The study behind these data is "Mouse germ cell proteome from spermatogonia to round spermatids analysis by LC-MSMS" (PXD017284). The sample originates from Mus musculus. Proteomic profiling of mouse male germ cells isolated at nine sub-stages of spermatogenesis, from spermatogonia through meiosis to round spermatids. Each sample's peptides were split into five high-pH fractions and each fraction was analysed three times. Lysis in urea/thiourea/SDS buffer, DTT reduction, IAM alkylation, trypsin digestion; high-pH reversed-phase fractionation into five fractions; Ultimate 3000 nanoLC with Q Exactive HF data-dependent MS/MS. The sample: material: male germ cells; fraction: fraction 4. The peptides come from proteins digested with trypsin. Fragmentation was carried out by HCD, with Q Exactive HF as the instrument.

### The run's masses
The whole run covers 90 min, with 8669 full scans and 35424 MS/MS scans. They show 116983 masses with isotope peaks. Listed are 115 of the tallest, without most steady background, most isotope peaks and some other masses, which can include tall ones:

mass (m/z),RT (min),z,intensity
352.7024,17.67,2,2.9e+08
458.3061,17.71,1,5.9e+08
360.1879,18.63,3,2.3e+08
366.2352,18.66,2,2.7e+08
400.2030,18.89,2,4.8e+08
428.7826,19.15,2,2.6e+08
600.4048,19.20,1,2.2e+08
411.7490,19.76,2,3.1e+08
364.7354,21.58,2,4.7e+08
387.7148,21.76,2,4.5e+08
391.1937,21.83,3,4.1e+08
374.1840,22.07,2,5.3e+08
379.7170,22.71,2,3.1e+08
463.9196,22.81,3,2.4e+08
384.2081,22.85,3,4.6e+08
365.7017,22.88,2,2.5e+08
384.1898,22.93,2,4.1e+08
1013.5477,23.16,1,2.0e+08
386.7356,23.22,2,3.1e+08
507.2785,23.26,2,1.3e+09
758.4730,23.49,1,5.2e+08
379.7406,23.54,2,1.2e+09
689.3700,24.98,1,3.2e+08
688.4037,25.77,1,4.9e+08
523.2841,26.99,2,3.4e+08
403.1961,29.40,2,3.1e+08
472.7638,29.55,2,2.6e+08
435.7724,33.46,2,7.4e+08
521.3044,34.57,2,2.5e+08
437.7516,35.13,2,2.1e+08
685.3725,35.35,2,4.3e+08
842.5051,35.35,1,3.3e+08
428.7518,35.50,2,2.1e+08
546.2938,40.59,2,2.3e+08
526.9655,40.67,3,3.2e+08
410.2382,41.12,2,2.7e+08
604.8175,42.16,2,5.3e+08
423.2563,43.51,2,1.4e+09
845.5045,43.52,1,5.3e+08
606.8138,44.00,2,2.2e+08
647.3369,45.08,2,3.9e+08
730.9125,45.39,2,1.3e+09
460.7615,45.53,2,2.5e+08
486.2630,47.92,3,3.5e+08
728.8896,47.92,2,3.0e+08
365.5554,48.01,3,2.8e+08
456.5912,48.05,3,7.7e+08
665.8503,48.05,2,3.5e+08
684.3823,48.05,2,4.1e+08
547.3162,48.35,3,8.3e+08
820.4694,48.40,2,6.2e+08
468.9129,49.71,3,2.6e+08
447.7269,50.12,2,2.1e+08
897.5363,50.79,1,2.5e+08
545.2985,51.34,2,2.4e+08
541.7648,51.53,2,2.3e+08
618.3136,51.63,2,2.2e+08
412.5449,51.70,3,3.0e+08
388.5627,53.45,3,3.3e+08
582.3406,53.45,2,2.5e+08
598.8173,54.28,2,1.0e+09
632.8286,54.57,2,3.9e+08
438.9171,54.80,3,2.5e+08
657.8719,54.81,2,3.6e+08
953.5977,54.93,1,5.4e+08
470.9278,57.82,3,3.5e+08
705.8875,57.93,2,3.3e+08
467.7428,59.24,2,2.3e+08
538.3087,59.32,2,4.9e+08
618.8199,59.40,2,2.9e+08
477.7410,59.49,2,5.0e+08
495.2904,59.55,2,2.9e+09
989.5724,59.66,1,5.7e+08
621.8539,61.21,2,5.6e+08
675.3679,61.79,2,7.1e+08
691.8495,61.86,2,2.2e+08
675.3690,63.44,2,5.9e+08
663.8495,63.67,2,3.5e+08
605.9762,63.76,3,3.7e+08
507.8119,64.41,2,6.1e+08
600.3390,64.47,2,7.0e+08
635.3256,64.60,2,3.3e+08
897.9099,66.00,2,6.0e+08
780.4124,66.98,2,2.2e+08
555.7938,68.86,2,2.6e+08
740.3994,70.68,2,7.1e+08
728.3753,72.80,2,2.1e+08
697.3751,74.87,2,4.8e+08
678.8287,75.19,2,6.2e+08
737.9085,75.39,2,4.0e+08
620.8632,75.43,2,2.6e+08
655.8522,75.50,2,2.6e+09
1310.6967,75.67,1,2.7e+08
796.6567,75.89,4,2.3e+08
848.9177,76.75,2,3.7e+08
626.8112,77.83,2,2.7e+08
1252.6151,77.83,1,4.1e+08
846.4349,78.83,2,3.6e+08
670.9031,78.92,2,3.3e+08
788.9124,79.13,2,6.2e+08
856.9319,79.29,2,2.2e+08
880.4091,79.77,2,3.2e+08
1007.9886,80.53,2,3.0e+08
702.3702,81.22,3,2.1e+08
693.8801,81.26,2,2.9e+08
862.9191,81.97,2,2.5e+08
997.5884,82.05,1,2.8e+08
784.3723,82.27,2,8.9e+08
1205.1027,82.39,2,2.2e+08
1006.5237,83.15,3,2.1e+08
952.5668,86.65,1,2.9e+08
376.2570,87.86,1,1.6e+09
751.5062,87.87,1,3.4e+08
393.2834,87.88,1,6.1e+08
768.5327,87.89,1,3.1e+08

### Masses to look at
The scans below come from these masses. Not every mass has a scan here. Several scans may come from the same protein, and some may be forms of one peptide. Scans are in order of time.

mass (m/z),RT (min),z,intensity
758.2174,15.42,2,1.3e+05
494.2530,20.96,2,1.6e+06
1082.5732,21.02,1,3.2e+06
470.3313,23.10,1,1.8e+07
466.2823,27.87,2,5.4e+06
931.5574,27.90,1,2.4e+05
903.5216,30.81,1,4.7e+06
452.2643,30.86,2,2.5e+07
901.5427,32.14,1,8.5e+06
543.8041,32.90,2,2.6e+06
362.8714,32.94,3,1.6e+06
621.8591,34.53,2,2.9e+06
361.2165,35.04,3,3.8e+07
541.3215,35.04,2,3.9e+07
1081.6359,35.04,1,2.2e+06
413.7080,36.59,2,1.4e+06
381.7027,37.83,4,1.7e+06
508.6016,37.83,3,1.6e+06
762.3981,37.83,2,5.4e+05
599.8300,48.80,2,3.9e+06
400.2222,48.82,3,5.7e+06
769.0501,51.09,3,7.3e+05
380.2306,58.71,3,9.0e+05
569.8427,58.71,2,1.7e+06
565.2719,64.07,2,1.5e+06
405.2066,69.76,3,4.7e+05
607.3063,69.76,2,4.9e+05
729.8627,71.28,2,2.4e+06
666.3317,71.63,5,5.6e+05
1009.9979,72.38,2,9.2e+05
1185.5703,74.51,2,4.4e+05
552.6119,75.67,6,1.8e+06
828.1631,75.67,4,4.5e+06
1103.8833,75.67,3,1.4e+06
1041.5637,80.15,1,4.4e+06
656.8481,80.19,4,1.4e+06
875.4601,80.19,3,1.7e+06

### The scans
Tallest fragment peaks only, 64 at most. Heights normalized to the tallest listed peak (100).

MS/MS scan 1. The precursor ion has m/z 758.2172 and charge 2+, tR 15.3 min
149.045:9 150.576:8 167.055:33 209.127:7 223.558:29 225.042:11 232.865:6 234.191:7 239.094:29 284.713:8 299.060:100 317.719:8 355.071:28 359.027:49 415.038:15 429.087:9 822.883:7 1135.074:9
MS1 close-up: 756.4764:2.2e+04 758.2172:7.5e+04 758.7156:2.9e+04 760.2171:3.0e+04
Proposed sequence: unassigned

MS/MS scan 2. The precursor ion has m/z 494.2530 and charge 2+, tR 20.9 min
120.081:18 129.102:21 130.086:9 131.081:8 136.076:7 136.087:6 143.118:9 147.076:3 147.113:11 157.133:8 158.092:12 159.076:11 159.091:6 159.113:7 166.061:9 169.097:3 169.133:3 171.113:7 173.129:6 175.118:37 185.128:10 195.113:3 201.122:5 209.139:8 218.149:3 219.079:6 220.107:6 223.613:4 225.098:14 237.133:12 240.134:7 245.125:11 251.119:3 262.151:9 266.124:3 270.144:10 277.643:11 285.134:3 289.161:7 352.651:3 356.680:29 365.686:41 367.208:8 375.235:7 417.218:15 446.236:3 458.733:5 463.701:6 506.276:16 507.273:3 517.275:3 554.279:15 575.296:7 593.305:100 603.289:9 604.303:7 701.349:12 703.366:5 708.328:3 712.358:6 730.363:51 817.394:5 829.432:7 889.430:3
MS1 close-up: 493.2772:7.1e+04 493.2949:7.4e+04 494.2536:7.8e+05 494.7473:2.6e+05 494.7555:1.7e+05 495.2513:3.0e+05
Proposed sequence: ASVHSMISR 0.99
Protein: Protein-tyrosine sulfotransferase 1 (Tpst1, O70281)
Explained peaks: {"131.08": "a2", "158.09": "y1-NH3", "159.08": "b2", "173.13": "int IS-CO", "175.12": "y1", "201.12": "int IS", "209.14": "int VH-CO", "219.08": "int SM", "225.10": "int HS", "237.13": "int VH", "240.13": "b3-H2O", "245.13": "y2-NH3", "262.15": "y2", "356.68": "y6-H2O²⁺", "365.69": "y6²⁺", "375.24": "y3", "458.73": "y8²⁺", "506.28": "y4", "575.30": "y5-H2O", "593.31": "y5", "712.36": "y6-H2O", "730.36": "y6", "829.43": "y7"}
Further peaks fit a co-eluting peptide: SSLFHQGGR/2 at m/z 494.75, with y3 289.16, y4 417.22, y5 554.28, y6 701.35

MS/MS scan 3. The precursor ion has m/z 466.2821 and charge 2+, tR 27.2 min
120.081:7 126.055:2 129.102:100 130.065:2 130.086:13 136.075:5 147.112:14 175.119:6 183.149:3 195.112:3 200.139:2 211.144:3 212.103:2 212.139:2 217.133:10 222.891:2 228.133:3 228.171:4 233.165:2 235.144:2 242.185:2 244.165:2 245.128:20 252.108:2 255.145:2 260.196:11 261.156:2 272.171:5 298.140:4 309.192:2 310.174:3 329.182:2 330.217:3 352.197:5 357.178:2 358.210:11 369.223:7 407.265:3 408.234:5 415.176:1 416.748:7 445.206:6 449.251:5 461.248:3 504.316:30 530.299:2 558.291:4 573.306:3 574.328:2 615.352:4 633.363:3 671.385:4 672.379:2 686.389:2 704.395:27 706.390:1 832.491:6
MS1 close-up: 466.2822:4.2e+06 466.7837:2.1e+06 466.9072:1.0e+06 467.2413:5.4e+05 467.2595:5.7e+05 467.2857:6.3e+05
Proposed sequence: VKAEPFIK 0.99
Protein: Eukaryotic translation initiation factor 5 (Eif5, P59325)
Explained peaks: {"120.08": "Imm-F", "129.10": "y1-H2O", "130.09": "y1-NH3", "147.11": "y1", "211.14": "b2-NH3", "228.17": "b2", "242.19": "y2-H2O", "260.20": "y2", "298.14": "int AEP", "329.18": "int KAE", "358.21": "int PFI", "407.27": "y3", "408.23": "y7-NH3²⁺", "416.75": "y7²⁺", "445.21": "int AEPF", "504.32": "y4", "615.35": "y5-H2O", "633.36": "y5", "686.39": "y6-H2O", "704.40": "y6", "832.49": "y7"}

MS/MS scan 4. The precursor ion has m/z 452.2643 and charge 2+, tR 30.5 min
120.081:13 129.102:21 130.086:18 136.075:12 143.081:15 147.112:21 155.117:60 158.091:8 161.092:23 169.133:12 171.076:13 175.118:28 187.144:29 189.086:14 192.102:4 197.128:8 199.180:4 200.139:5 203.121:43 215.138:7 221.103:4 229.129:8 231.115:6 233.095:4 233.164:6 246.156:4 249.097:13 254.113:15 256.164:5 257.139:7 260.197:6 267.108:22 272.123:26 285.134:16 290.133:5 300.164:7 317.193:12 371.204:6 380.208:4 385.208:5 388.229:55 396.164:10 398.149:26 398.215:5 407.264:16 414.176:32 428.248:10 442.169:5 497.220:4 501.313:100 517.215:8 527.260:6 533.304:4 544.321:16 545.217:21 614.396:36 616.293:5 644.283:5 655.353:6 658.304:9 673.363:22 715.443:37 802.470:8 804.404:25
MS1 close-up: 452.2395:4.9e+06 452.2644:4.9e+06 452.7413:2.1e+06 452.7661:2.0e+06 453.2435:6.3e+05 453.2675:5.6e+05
Proposed sequence: TSTILAAAR 0.99
Protein: Replication factor C subunit 4 (Rfc4, Q99J62)
Explained peaks: {"158.09": "y1-NH3", "161.09": "a2", "171.08": "b2-H2O", "175.12": "y1", "189.09": "b2", "229.13": "y2-NH3", "246.16": "y2", "256.16": "int LAA", "272.12": "b3-H2O", "290.13": "b3", "300.16": "y3-NH3", "317.19": "y3", "371.20": "y4-NH3", "385.21": "b4-H2O", "388.23": "y4", "501.31": "y5", "614.40": "y6", "715.44": "y7", "802.47": "y8"}
Further peaks fit a co-eluting peptide: VMEHFIK/2 at m/z 452.24, with y1 147.11, b2 231.12, y2 260.20, y3 407.26, b4 497.22, y4 544.32, b5 644.28, y5 673.36, y6 804.40

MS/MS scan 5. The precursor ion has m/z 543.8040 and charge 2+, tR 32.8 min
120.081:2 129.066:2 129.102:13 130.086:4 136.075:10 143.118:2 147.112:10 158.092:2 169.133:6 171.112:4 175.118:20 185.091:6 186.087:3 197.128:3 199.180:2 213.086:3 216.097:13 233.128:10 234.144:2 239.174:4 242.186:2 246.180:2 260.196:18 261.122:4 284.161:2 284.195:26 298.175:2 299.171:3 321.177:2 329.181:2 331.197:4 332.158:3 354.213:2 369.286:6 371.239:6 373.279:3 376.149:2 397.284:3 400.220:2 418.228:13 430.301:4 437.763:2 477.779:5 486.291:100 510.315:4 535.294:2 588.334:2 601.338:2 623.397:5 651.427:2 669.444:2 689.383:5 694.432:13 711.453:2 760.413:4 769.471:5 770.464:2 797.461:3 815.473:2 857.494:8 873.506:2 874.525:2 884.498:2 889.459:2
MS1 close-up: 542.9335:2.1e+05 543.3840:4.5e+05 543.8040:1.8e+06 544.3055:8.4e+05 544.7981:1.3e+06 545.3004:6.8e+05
Proposed sequence: DPYALRPVR 0.99
Protein: Phosphorylase b kinase gamma catalytic chain, liver/testis isoform (Phkg2, Q9DB30)
Explained peaks: {"136.08": "Imm-Y", "158.09": "y1-NH3", "169.13": "int PV-CO", "175.12": "y1", "185.09": "a2", "197.13": "int PV", "213.09": "b2", "233.13": "int PY-CO", "261.12": "int PY", "332.16": "int PYA", "354.21": "y3-NH3", "371.24": "y3", "376.15": "b3", "437.76": "y7²⁺", "477.78": "y8-NH3²⁺", "486.29": "y8²⁺", "510.32": "y4-NH3", "535.29": "precursor-NH3²⁺", "623.40": "y5-NH3", "694.43": "y6-NH3", "711.45": "y6", "857.49": "y7-NH3", "874.53": "y7"}
Further peaks fit a co-eluting peptide: TNLATGLPSSK/2 at m/z 544.80, with y1 147.11, b2 216.10, y2 234.14, y3 321.18, b3 329.18, b4 400.22, y4 418.23, y6 588.33, y7 689.38, y8 760.41, y9 873.51

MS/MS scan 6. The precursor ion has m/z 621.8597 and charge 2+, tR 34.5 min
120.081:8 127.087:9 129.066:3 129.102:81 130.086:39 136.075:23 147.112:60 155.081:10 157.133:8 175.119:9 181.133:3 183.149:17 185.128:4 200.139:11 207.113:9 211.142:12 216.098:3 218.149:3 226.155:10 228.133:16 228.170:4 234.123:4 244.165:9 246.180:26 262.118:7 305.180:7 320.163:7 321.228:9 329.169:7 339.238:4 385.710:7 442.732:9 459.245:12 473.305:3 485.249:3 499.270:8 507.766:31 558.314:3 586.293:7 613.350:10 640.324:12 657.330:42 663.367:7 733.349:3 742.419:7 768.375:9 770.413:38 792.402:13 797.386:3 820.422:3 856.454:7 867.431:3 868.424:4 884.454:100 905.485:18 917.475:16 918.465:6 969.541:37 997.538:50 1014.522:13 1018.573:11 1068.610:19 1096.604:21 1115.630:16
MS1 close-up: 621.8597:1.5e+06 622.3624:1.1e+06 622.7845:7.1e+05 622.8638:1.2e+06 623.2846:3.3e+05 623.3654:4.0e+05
Proposed sequence: RAQETALNLVK 0.99
Protein: Centriolin (Cntrl, A2AL36)
Explained peaks: {"129.10": "y1-H2O", "130.09": "y1-NH3", "147.11": "y1", "157.13": "int AL-CO", "185.13": "int AL", "200.14": "int LN-CO", "228.13": "int LN", "228.17": "y2-H2O", "246.18": "y2", "320.16": "b6-H2O²⁺", "329.17": "b6²⁺", "385.71": "b7²⁺", "442.73": "b8²⁺", "473.31": "y4", "485.25": "b4", "499.27": "b9²⁺", "586.29": "b5", "613.35": "precursor-NH3²⁺", "657.33": "b6", "742.42": "a7", "770.41": "b7", "867.43": "b8-NH3", "884.45": "b8", "969.54": "a9", "997.54": "b9", "1068.61": "y10-H2O", "1096.60": "b10"}

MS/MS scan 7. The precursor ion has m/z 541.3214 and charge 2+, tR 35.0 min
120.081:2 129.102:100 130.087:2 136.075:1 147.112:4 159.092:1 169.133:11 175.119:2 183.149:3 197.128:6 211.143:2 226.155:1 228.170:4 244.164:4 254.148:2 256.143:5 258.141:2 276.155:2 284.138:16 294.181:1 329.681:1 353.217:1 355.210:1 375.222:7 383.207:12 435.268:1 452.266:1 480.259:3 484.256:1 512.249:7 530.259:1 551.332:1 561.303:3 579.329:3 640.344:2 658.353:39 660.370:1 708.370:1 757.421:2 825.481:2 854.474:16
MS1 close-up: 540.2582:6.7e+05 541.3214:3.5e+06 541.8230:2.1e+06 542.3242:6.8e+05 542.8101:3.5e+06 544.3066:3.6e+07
Proposed sequence: VKPVPWVEK 0.99
Protein: Replication factor C subunit 4 (Rfc4, Q99J62)
Explained peaks: {"129.10": "y1-H2O", "130.09": "y1-NH3", "147.11": "y1", "159.09": "Imm-W", "211.14": "b2-NH3", "228.17": "b2", "258.14": "y2-H2O", "276.16": "y2", "294.18": "int PVP", "329.68": "y5²⁺", "375.22": "y3", "383.21": "int VPW", "480.26": "int PVPW", "512.25": "int PWVE", "561.30": "y4", "579.33": "int PVPWV", "640.34": "y5-H2O", "658.35": "y5", "708.37": "int PVPWVE", "757.42": "y6", "854.47": "y7"}

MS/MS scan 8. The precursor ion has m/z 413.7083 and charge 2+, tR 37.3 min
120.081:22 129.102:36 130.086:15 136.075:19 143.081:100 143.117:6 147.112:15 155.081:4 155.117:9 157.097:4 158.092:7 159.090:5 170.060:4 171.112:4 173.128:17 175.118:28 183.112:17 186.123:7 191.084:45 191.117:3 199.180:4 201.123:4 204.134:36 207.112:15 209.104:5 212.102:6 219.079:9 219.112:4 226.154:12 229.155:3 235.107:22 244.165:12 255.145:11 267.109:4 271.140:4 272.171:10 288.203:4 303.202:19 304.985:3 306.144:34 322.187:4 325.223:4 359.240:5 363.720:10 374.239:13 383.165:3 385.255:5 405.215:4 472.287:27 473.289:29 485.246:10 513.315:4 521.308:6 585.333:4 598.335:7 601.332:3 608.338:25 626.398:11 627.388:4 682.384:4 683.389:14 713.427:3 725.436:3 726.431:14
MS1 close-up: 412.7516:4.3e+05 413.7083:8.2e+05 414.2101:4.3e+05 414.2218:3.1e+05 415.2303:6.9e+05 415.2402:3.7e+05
Proposed sequence: SMSFAVGK 0.99
Protein: Exosome complex component 10 (Exosc10, P56960)
Explained peaks: {"120.08": "Imm-F", "129.10": "y1-H2O", "130.09": "y1-NH3", "147.11": "y1", "186.12": "y2-H2O", "191.08": "a2", "204.13": "y2", "219.08": "b2", "303.20": "y3", "306.14": "int SFA", "374.24": "y4", "405.22": "int SFAV", "521.31": "y5", "608.34": "y6"}

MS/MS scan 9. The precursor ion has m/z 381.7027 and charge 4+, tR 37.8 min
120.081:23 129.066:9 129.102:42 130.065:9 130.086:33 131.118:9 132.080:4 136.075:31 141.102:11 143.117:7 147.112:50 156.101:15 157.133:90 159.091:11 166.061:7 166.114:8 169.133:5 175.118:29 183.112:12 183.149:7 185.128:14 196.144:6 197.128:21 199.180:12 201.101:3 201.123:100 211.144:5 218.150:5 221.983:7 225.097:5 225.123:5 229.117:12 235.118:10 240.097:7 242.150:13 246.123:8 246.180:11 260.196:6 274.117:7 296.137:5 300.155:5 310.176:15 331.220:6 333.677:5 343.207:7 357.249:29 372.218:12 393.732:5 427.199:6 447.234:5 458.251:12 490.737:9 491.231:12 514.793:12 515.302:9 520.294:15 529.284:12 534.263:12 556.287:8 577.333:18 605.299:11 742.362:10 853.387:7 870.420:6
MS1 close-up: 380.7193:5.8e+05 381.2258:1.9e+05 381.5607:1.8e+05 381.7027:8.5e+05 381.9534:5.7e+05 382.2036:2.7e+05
Proposed sequence: ALDILQQHASHYK 0.99
Protein: Zinc finger protein 609 (Znf609, Q8BZ47)
Explained peaks: {"129.10": "y1-H2O", "130.09": "y1-NH3", "136.08": "Imm-Y", "147.11": "y1", "157.13": "a2", "185.13": "b2", "296.14": "int HAS", "300.16": "b3", "310.18": "y2", "427.20": "y7-NH3²⁺", "447.23": "y3", "490.74": "y8-H2O²⁺", "491.23": "y8-NH3²⁺", "534.26": "y4", "556.29": "y9²⁺", "605.30": "y5", "742.36": "y6", "853.39": "y7-NH3", "870.42": "y7"}

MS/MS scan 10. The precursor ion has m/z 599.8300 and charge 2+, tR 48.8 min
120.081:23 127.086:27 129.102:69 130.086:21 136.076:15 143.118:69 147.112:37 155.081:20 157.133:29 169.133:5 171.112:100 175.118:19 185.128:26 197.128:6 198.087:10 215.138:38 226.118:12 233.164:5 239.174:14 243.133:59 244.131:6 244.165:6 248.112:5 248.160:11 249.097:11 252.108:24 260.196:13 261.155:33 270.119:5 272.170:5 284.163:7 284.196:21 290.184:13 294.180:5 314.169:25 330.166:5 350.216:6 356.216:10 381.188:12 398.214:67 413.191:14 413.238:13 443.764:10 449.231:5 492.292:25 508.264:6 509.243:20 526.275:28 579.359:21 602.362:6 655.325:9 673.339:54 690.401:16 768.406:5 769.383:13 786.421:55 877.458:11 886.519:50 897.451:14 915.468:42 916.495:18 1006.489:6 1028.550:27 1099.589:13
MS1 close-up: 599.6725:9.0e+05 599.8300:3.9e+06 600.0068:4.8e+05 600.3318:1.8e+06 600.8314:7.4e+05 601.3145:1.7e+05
Proposed sequence: VALEIFQHNK 0.99
Protein: Large ribosomal subunit protein mL39 (Mrpl39, Q9JKF7)
Explained peaks: {"120.08": "Imm-F", "129.10": "y1-H2O", "130.09": "y1-NH3", "143.12": "a2", "147.11": "y1", "157.13": "int AL-CO", "171.11": "b2", "185.13": "int AL", "215.14": "int LE-CO", "243.13": "int LE", "244.13": "y2-NH3", "252.11": "int HN", "261.16": "y2", "284.20": "b3", "314.17": "int ALE", "356.22": "int LEI", "381.19": "y3-NH3", "398.21": "y3", "413.19": "int FQH", "413.24": "b4", "449.23": "y7-H2O²⁺", "508.26": "y4-H2O", "509.24": "y4-NH3", "526.28": "y4", "673.34": "y5", "786.42": "y6", "897.45": "y7-H2O", "915.47": "y7", "1028.55": "y8", "1099.59": "y9"}

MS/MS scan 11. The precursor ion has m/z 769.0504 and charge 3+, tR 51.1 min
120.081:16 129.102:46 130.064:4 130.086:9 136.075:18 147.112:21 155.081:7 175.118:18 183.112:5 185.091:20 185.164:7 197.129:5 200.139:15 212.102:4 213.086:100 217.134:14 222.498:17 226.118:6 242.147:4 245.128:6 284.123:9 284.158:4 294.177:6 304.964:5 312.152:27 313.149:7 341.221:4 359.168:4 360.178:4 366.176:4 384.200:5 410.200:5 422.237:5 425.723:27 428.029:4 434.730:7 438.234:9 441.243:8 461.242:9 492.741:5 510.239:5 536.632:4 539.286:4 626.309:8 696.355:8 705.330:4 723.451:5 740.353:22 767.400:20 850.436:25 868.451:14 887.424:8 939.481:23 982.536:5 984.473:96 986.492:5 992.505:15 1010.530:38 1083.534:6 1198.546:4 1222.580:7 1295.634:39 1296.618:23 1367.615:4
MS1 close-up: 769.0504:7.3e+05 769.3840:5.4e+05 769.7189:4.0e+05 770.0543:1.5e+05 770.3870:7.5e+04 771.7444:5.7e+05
Proposed sequence: KPNTPSAATAAPDVPFNSTGSFK 0.99
Protein: Stonin-2 (Ston2, Q8BZ60)
Explained peaks: {"120.08": "Imm-F", "129.10": "y1-H2O", "130.09": "y1-NH3", "147.11": "y1", "185.09": "int PS", "197.13": "int VP", "212.10": "int PN", "213.09": "int PD", "217.13": "int PF-CO", "245.13": "int PF", "284.12": "int APD", "294.18": "y2", "312.15": "int PDV", "313.15": "int PNT", "359.17": "int PFN", "384.20": "b8²⁺", "410.20": "int PNTP", "425.72": "b9-H2O²⁺", "434.73": "b9²⁺", "438.23": "y4", "441.24": "b4", "461.24": "b10-H2O²⁺", "492.74": "y9²⁺", "539.29": "y5", "626.31": "y6", "696.36": "b7", "740.35": "y7", "767.40": "b8", "850.44": "b9-H2O", "868.45": "b9", "887.42": "y8", "939.48": "b10", "984.47": "y9", "992.51": "b11-H2O", "1010.53": "b11", "1083.53": "y10", "1198.55": "y11", "1222.58": "b13", "1295.63": "y12"}

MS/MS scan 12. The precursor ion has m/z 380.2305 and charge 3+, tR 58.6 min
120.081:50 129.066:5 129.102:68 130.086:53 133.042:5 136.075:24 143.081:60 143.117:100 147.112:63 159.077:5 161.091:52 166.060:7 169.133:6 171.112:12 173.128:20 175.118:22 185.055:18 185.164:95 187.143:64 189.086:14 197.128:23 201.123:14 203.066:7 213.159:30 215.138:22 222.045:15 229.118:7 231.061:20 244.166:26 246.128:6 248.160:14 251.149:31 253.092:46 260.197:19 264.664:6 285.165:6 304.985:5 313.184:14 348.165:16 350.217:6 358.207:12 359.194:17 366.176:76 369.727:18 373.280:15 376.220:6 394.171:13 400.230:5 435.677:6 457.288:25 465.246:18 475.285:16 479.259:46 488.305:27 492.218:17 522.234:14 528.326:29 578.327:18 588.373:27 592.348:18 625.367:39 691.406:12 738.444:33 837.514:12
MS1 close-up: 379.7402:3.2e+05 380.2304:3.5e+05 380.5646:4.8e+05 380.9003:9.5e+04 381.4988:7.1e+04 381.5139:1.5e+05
Proposed sequence: STLVLHDLLK 0.99
Protein: Active breakpoint cluster region-related protein (Abr, Q5SSL4) (or a close relative)
Explained peaks: {"129.10": "y1-H2O", "130.09": "y1-NH3", "147.11": "y1", "161.09": "a2", "187.14": "y3²⁺", "189.09": "b2", "260.20": "y2", "313.18": "y5²⁺", "350.22": "int VLH", "366.18": "int LHD", "369.73": "y6²⁺", "373.28": "y3", "465.25": "int VLHD", "479.26": "int LHDL", "488.31": "y4", "625.37": "y5", "738.44": "y6", "837.51": "y7"}

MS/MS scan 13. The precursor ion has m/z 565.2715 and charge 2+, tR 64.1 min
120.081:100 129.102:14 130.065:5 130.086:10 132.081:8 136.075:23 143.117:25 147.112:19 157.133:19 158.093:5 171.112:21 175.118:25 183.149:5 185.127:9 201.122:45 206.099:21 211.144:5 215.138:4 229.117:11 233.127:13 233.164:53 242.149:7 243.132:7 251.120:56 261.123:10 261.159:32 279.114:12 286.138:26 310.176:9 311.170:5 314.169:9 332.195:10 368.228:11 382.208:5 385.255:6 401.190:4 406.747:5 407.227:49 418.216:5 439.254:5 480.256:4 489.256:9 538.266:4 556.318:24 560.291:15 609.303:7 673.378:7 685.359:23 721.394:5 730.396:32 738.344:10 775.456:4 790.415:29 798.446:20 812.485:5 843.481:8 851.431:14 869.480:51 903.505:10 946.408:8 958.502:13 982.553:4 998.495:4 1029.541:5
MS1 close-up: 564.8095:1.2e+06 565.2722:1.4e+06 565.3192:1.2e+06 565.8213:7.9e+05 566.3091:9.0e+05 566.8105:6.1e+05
Proposed sequence: MFLEAMPYK 0.99
Protein: Rab5 GDP/GTP exchange factor (Rabgef1, Q9JM13)
Explained peaks: {"120.08": "Imm-F", "129.10": "y1-H2O", "130.09": "y1-NH3", "136.08": "Imm-Y", "147.11": "y1", "251.12": "a2", "261.12": "y4-NH3²⁺", "279.11": "b2", "310.18": "y2", "314.17": "int LEA", "407.23": "y3", "538.27": "y4", "609.30": "y5", "738.34": "y6", "851.43": "y7", "998.50": "y8"}

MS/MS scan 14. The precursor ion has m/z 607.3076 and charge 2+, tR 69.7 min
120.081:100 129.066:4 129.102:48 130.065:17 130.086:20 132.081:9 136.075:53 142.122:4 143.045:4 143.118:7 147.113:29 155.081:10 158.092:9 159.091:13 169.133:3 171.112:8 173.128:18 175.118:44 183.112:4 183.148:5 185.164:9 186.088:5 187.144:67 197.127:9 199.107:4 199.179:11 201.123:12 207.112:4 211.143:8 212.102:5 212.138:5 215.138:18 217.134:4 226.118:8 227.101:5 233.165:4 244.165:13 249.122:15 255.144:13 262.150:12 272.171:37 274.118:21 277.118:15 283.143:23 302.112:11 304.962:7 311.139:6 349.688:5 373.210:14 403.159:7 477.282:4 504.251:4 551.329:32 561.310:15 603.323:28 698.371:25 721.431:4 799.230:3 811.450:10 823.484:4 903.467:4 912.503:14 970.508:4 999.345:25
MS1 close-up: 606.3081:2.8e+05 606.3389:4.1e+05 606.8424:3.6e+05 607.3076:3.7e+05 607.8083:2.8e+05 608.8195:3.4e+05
Proposed sequence: DWTIHSWIR 0.99
Protein: Small ribosomal subunit protein mS27 (Mrps27, Q8BK72)
Explained peaks: {"158.09": "y1-NH3", "159.09": "Imm-W", "175.12": "y1", "274.12": "a2", "302.11": "b2", "349.69": "y5²⁺", "403.16": "b3", "561.31": "y4", "698.37": "y5", "811.45": "y6", "912.50": "y7"}

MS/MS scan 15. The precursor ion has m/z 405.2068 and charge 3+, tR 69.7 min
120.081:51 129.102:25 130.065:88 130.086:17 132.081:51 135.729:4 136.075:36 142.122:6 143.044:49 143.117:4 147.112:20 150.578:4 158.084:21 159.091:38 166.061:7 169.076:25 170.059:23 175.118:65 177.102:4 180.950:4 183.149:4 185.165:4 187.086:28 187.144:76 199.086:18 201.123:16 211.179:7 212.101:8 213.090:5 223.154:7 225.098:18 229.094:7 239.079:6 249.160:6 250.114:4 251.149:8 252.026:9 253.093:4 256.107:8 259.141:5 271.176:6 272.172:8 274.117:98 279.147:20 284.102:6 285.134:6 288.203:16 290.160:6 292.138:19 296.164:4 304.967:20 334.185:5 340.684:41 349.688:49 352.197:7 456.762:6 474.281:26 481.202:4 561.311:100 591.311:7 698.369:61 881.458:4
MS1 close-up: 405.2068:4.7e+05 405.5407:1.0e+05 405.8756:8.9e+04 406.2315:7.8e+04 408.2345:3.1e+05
The same neutral mass as scan 14, at another charge and at about the same time. Recurring here: scan 14's y1, y4, y5 and y5²⁺.
Proposed sequence: DWTIHSWIR 0.99
Protein: Small ribosomal subunit protein mS27 (Mrps27, Q8BK72)
Explained peaks: {"159.09": "Imm-W", "175.12": "y1", "271.18": "y2-NH3", "274.12": "a2", "284.10": "b2-H2O", "288.20": "y2", "334.19": "int TIH-H2O", "340.68": "y5-H2O²⁺", "349.69": "y5²⁺", "352.20": "int TIH", "474.28": "y3", "561.31": "y4", "698.37": "y5"}

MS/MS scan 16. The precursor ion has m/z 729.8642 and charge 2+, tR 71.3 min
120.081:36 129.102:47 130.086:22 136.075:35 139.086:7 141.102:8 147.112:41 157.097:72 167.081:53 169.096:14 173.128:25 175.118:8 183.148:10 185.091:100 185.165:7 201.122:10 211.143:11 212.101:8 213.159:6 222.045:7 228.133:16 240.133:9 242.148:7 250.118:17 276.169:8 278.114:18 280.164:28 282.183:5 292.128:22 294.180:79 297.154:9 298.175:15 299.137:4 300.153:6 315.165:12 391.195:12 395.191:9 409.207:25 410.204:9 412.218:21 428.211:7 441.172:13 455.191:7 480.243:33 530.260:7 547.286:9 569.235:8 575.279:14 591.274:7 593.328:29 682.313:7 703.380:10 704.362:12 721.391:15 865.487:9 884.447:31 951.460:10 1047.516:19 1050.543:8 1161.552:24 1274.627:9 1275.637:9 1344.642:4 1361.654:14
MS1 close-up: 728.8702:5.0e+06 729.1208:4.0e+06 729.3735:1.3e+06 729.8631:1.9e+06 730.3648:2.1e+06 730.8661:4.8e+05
Proposed sequence: PSINYYQLADFK 0.99
Protein: Ribonuclease T2-B (Rnaset2b, C0HKG6)
Explained peaks: {"120.08": "Imm-F", "129.10": "y1-H2O", "130.09": "y1-NH3", "136.08": "Imm-Y", "147.11": "y1", "157.10": "a2", "167.08": "b2-H2O", "173.13": "int SI-CO", "185.09": "b2", "201.12": "int SI", "228.13": "int IN", "242.15": "int QL", "250.12": "int NY-CO", "276.17": "y2-H2O", "278.11": "int NY", "280.16": "b3-H2O", "292.13": "int YQ", "294.18": "y2", "297.15": "int SIN-H2O", "298.18": "b3", "300.15": "int LAD", "315.17": "int SIN", "391.20": "y3-H2O", "395.19": "b4-NH3", "409.21": "y3", "412.22": "b4", "428.21": "int QLAD", "441.17": "int NYY", "455.19": "int YYQ", "480.24": "y4", "547.29": "a5", "569.24": "int NYYQ", "575.28": "b5", "593.33": "y5", "703.38": "y6-H2O", "704.36": "y6-NH3", "721.39": "y6", "884.45": "y7", "1047.52": "y8", "1161.55": "y9", "1274.63": "y10", "1275.64": "y10 iso1", "1344.64": "y11-NH3", "1361.65": "y11"}

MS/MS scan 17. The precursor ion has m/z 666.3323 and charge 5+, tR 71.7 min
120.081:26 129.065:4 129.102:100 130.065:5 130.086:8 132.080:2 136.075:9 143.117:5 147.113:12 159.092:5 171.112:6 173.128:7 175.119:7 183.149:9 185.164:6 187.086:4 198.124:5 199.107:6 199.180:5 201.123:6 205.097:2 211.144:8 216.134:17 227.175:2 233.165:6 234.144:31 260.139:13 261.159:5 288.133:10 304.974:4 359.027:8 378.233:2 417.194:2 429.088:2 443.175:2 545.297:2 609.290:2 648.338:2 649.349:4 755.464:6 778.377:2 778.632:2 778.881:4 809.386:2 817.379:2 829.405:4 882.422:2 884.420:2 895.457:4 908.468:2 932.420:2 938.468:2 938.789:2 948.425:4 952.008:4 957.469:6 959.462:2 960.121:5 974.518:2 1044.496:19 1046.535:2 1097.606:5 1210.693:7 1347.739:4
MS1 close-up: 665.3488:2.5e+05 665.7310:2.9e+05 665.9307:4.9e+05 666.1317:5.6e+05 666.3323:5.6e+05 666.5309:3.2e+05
Proposed sequence: SKPLLFRPIMELHPEDTLQMDSHM[Oxidation]LDSK picked at isotope +3 0.25; alternatively SKPLLFRPIMELHPEDTLQM[Oxidation]DSHMLDSK picked at isotope +3 0.20; alternatively SKPLLFRPIM[Oxidation]ELHPEDTLQMDSHMLDSK picked at isotope +3 0.15
The site of the modification is ambiguous.
Protein: Leucine carboxyl methyltransferase 1 (Lcmt1, A2RTH5), if the peptide is right
Explained peaks (best match): {"120.08": "Imm-F", "129.10": "y1-H2O", "130.09": "y1-NH3", "147.11": "y1", "198.12": "b2-H2O", "199.11": "b2-NH3", "216.13": "b2", "234.14": "y2", "417.19": "y7²⁺", "443.18": "int PEDT", "609.29": "y5"}

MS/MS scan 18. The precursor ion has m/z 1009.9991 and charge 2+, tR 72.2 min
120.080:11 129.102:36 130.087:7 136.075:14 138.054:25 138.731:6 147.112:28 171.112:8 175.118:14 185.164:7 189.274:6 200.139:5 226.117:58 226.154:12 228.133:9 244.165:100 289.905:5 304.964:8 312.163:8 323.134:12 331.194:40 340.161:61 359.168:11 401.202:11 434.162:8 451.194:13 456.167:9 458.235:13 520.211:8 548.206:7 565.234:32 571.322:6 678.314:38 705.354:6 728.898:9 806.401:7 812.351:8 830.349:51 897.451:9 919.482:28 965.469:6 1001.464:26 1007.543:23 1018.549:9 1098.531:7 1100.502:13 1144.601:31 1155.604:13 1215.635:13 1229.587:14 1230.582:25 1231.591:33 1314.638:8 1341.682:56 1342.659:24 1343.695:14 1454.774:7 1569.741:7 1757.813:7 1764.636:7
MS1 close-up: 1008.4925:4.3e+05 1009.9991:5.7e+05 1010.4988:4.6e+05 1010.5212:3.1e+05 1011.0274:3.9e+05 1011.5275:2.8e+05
Proposed sequence: [Gln->pyro-Glu]-QNPQNIGEHVLTC[Carbamidomethyl]TLSPK 0.99
Protein: Zinc finger protein 638 (Znf638, Q61464)
Explained peaks: {"129.10": "y1-H2O", "130.09": "y1-NH3", "147.11": "y1", "171.11": "int IG", "200.14": "int NI-CO", "226.12": "int PQ", "226.15": "y2-H2O", "228.13": "int NI", "244.17": "y2", "323.13": "b3", "331.19": "y3", "340.16": "int NPQ", "434.16": "b4-NH3", "451.19": "b4", "548.21": "b5-NH3", "565.23": "b5", "678.31": "b6", "705.35": "y6", "806.40": "y7", "897.45": "y16²⁺", "919.48": "y8", "1001.46": "precursor-NH3²⁺", "1018.55": "y9", "1100.50": "b10", "1155.60": "y10", "1314.64": "b12", "1341.68": "y12", "1454.77": "y13", "1757.81": "b16-H2O"}

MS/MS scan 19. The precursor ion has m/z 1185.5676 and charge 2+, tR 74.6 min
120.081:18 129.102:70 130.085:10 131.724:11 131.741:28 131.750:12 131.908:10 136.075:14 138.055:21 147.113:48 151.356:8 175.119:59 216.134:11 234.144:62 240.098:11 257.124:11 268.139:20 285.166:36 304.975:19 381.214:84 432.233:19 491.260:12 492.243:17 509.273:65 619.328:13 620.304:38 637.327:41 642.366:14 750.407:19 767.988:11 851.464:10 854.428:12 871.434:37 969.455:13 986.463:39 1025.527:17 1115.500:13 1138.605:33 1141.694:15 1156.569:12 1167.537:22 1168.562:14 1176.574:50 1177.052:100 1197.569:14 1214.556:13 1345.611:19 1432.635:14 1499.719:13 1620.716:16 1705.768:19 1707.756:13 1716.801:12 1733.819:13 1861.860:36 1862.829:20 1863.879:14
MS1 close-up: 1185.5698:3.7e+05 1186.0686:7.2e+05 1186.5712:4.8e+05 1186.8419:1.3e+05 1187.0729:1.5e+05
Proposed sequence: QRFPLGGDDEVMSSTLQQFSK 0.99
Protein: DCC-interacting protein 13-alpha (Appl1, Q8K3H0)
Explained peaks: {"120.08": "Imm-F", "129.10": "y1-H2O", "130.09": "y1-NH3", "147.11": "y1", "216.13": "y2-H2O", "234.14": "y2", "257.12": "int QQ", "268.14": "b2-NH3", "285.17": "b2", "381.21": "y3", "432.23": "b3", "491.26": "y4-H2O", "492.24": "y4-NH3", "509.27": "y4", "619.33": "y5-H2O", "620.30": "y5-NH3", "637.33": "y5", "642.37": "b5", "750.41": "y6", "851.46": "y7", "854.43": "b8-NH3", "871.43": "b8", "969.46": "b9-NH3", "986.46": "b9", "1025.53": "y9", "1115.50": "b10", "1156.57": "y10", "1176.57": "precursor-H2O²⁺", "1177.05": "precursor-NH3²⁺", "1197.57": "b11-NH3", "1214.56": "b11", "1345.61": "b12", "1432.64": "b13", "1499.72": "y13", "1620.72": "b15", "1716.80": "b16-NH3", "1733.82": "b16", "1861.86": "b17"}

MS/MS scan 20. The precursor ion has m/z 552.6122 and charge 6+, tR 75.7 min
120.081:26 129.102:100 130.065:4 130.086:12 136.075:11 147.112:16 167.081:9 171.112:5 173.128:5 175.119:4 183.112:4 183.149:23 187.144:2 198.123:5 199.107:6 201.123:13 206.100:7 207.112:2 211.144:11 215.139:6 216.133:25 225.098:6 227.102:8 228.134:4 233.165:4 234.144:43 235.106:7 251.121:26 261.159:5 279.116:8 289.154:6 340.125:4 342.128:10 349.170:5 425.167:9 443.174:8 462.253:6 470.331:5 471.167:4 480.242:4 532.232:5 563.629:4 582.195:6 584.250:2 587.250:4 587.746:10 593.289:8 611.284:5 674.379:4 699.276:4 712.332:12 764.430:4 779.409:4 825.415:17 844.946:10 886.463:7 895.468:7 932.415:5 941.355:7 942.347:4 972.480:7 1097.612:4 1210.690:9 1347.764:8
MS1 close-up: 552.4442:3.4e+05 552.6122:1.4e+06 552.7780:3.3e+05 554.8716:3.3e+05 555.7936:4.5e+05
Proposed sequence: SKPLLFRPIMELHPEDTLQMDSHMLDSK picked at isotope +2 0.90
Protein: Leucine carboxyl methyltransferase 1 (Lcmt1, A2RTH5)
Explained peaks: {"120.08": "Imm-F", "129.10": "y1-H2O", "130.09": "y1-NH3", "147.11": "y1", "198.12": "b2-H2O", "199.11": "b2-NH3", "216.13": "b2", "234.14": "y2", "340.13": "int DSH", "342.13": "int PED", "349.17": "y3", "443.17": "int PEDT", "462.25": "y4", "471.17": "int MDSH", "532.23": "y9²⁺", "587.25": "y10-H2O²⁺", "587.75": "y10-NH3²⁺", "593.29": "y5", "932.42": "y8"}

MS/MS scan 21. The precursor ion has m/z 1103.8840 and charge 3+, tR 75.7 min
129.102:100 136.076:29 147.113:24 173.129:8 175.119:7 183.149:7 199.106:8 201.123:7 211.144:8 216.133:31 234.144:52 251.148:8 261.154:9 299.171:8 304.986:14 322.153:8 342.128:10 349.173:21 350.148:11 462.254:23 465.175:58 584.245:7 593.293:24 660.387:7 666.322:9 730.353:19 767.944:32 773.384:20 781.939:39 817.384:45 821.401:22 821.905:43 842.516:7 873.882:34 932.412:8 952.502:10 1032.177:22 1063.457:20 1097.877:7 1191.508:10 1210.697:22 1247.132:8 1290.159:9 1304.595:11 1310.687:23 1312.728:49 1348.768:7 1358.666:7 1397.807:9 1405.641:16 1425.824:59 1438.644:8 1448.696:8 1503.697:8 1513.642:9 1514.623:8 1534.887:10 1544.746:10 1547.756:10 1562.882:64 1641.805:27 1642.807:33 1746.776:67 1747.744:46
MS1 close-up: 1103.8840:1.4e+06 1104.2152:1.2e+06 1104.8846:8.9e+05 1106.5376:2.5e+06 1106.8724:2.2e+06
Proposed sequence: SKPLLFRPIMELHPEDTLQMDSHMLDSK picked at isotope +1 0.90
Protein: Leucine carboxyl methyltransferase 1 (Lcmt1, A2RTH5)
Explained peaks: {"129.10": "y1-H2O", "147.11": "y1", "183.15": "int PL-CO", "199.11": "b2-NH3", "211.14": "int PL", "216.13": "b2", "234.14": "y2", "251.15": "int LH", "342.13": "int PED", "349.17": "y3", "462.25": "y4", "593.29": "y5", "730.35": "y6", "781.94": "b13²⁺", "817.38": "y7", "842.52": "b7", "873.88": "y15²⁺", "932.41": "y8", "952.50": "b16²⁺", "1063.46": "y9", "1097.88": "precursor-NH3³⁺", "1191.51": "y10", "1290.16": "b22²⁺", "1304.60": "y11", "1312.73": "b11", "1358.67": "b23²⁺", "1405.64": "y12", "1425.82": "b12", "1534.89": "a13", "1562.88": "b13", "1746.78": "y15"}

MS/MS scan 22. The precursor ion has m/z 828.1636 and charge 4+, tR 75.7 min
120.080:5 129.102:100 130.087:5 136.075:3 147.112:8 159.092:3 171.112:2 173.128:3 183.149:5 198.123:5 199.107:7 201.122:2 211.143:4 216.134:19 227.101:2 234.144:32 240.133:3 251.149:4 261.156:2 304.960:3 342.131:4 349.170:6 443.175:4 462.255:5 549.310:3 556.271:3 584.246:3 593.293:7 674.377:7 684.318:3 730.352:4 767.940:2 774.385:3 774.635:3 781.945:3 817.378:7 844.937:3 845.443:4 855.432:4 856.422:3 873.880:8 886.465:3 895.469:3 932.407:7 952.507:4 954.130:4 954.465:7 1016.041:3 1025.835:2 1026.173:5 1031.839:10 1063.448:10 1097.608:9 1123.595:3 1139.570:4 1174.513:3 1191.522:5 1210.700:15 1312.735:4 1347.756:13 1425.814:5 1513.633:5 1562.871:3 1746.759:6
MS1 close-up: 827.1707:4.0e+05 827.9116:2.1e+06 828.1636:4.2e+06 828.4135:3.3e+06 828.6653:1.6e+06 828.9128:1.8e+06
Proposed sequence: SKPLLFRPIMELHPEDTLQMDSHMLDSK picked at isotope +1 0.90
Protein: Leucine carboxyl methyltransferase 1 (Lcmt1, A2RTH5)
Explained peaks: {"120.08": "Imm-F", "129.10": "y1-H2O", "130.09": "y1-NH3", "147.11": "y1", "183.15": "int PL-CO", "198.12": "b2-H2O", "199.11": "b2-NH3", "211.14": "int PL", "216.13": "b2", "227.10": "int PE", "234.14": "y2", "251.15": "int LH", "261.16": "int LF", "342.13": "int PED", "349.17": "y3", "443.18": "int PEDT", "462.26": "y4", "593.29": "y5", "684.32": "int PEDTLQ", "730.35": "y6", "781.95": "b13²⁺", "817.38": "y7", "873.88": "y15²⁺", "886.47": "b15-NH3²⁺", "932.41": "y8", "952.51": "b16²⁺", "1025.84": "b26³⁺", "1026.17": "b26³⁺ iso1", "1031.84": "y26³⁺", "1063.45": "y9", "1123.60": "b19²⁺", "1191.52": "y10", "1312.74": "b11", "1425.81": "b12", "1562.87": "b13", "1746.76": "y15"}

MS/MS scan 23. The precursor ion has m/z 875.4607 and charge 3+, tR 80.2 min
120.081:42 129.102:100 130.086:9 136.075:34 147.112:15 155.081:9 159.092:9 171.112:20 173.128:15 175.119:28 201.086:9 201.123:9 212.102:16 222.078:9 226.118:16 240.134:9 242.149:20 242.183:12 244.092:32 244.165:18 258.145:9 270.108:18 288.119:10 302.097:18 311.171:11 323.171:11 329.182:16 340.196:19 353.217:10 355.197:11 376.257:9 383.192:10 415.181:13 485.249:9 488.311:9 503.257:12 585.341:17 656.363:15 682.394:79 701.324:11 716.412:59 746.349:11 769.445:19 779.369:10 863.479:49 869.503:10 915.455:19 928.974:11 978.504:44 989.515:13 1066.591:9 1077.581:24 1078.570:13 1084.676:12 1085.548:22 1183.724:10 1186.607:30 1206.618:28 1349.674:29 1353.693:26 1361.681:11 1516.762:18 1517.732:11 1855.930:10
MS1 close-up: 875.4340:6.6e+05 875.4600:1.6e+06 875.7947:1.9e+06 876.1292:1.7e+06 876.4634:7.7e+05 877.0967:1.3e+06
Proposed sequence: LKDEGLLPNKYFEVDFPMIVTR 0.99
Protein: Leucine carboxyl methyltransferase 1 (Lcmt1, A2RTH5)
Explained peaks: {"120.08": "Imm-F", "136.08": "Imm-Y", "175.12": "y1", "242.18": "b2", "302.10": "int DEG", "340.20": "int PNK", "415.18": "int DEGL", "488.31": "y4", "656.36": "b6", "716.41": "y6", "769.45": "b7", "779.37": "int PNKYFE", "863.48": "y7", "978.50": "y8", "1077.58": "y9", "1206.62": "y10", "1353.69": "y11", "1516.76": "y12", "1855.93": "y15"}

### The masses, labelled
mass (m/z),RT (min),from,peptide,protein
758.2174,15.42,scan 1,unassigned,-
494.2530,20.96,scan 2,ASVHSMISR,Tpst1
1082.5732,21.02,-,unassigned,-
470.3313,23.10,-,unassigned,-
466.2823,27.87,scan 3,VKAEPFIK,Eif5
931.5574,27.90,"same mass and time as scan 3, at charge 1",VKAEPFIK,Eif5
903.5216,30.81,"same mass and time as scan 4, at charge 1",TSTILAAAR,Rfc4
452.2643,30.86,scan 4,TSTILAAAR,Rfc4
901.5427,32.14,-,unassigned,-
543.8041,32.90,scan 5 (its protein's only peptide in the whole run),DPYALRPVR,Phkg2 (rests on one peptide)
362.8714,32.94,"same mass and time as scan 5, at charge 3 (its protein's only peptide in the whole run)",DPYALRPVR,Phkg2 (rests on one peptide)
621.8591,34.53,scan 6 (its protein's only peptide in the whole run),RAQETALNLVK,Cntrl (rests on one peptide)
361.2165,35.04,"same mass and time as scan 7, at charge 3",VKPVPWVEK,Rfc4
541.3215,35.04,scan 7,VKPVPWVEK,Rfc4
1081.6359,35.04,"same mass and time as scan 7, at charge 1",VKPVPWVEK,Rfc4
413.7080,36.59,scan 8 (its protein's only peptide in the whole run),SMSFAVGK,Exosc10 (rests on one peptide)
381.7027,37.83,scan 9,ALDILQQHASHYK,Znf609
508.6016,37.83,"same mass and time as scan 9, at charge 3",ALDILQQHASHYK,Znf609
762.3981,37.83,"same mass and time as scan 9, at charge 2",ALDILQQHASHYK,Znf609
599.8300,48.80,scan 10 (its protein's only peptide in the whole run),VALEIFQHNK,Mrpl39 (rests on one peptide)
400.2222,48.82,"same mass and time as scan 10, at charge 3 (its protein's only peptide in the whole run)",VALEIFQHNK,Mrpl39 (rests on one peptide)
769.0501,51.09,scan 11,KPNTPSAATAAPDVPFNSTGSFK,Ston2
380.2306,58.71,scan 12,STLVLHDLLK,Abr (or a close relative)
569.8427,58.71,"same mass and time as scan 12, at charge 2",STLVLHDLLK,Abr (or a close relative)
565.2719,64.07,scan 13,MFLEAMPYK,Rabgef1
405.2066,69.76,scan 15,DWTIHSWIR,Mrps27
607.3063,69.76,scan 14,DWTIHSWIR,Mrps27
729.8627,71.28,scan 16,PSINYYQLADFK,Rnaset2b
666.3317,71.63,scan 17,SKPLLFRPIMELHPEDTLQMDSHM[Oxidation]LDSK picked at isotope +3 (only a guess),"Lcmt1, if the peptide is right"
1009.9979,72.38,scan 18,[Gln->pyro-Glu]-QNPQNIGEHVLTC[Carbamidomethyl]TLSPK,Znf638
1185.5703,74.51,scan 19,QRFPLGGDDEVMSSTLQQFSK,Appl1
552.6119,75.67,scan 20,SKPLLFRPIMELHPEDTLQMDSHMLDSK picked at isotope +2,Lcmt1
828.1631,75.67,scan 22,SKPLLFRPIMELHPEDTLQMDSHMLDSK picked at isotope +1,Lcmt1
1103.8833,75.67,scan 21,SKPLLFRPIMELHPEDTLQMDSHMLDSK picked at isotope +1,Lcmt1
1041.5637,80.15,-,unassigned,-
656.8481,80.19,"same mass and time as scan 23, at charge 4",LKDEGLLPNKYFEVDFPMIVTR,Lcmt1
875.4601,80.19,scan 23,LKDEGLLPNKYFEVDFPMIVTR,Lcmt1

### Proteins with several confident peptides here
- Scans 4 and 7: 2 peptides of Replication factor C subunit 4 (Rfc4, Q99J62). These scans cover residues 35-43 and 85-93 of its 364 residues.
- Scans 20, 21, 22 and 23: 2 peptides of Leucine carboxyl methyltransferase 1 (Lcmt1, A2RTH5). These scans cover residues 106-127 and 134-161 of its 332 residues. Scan 17 may belong here too.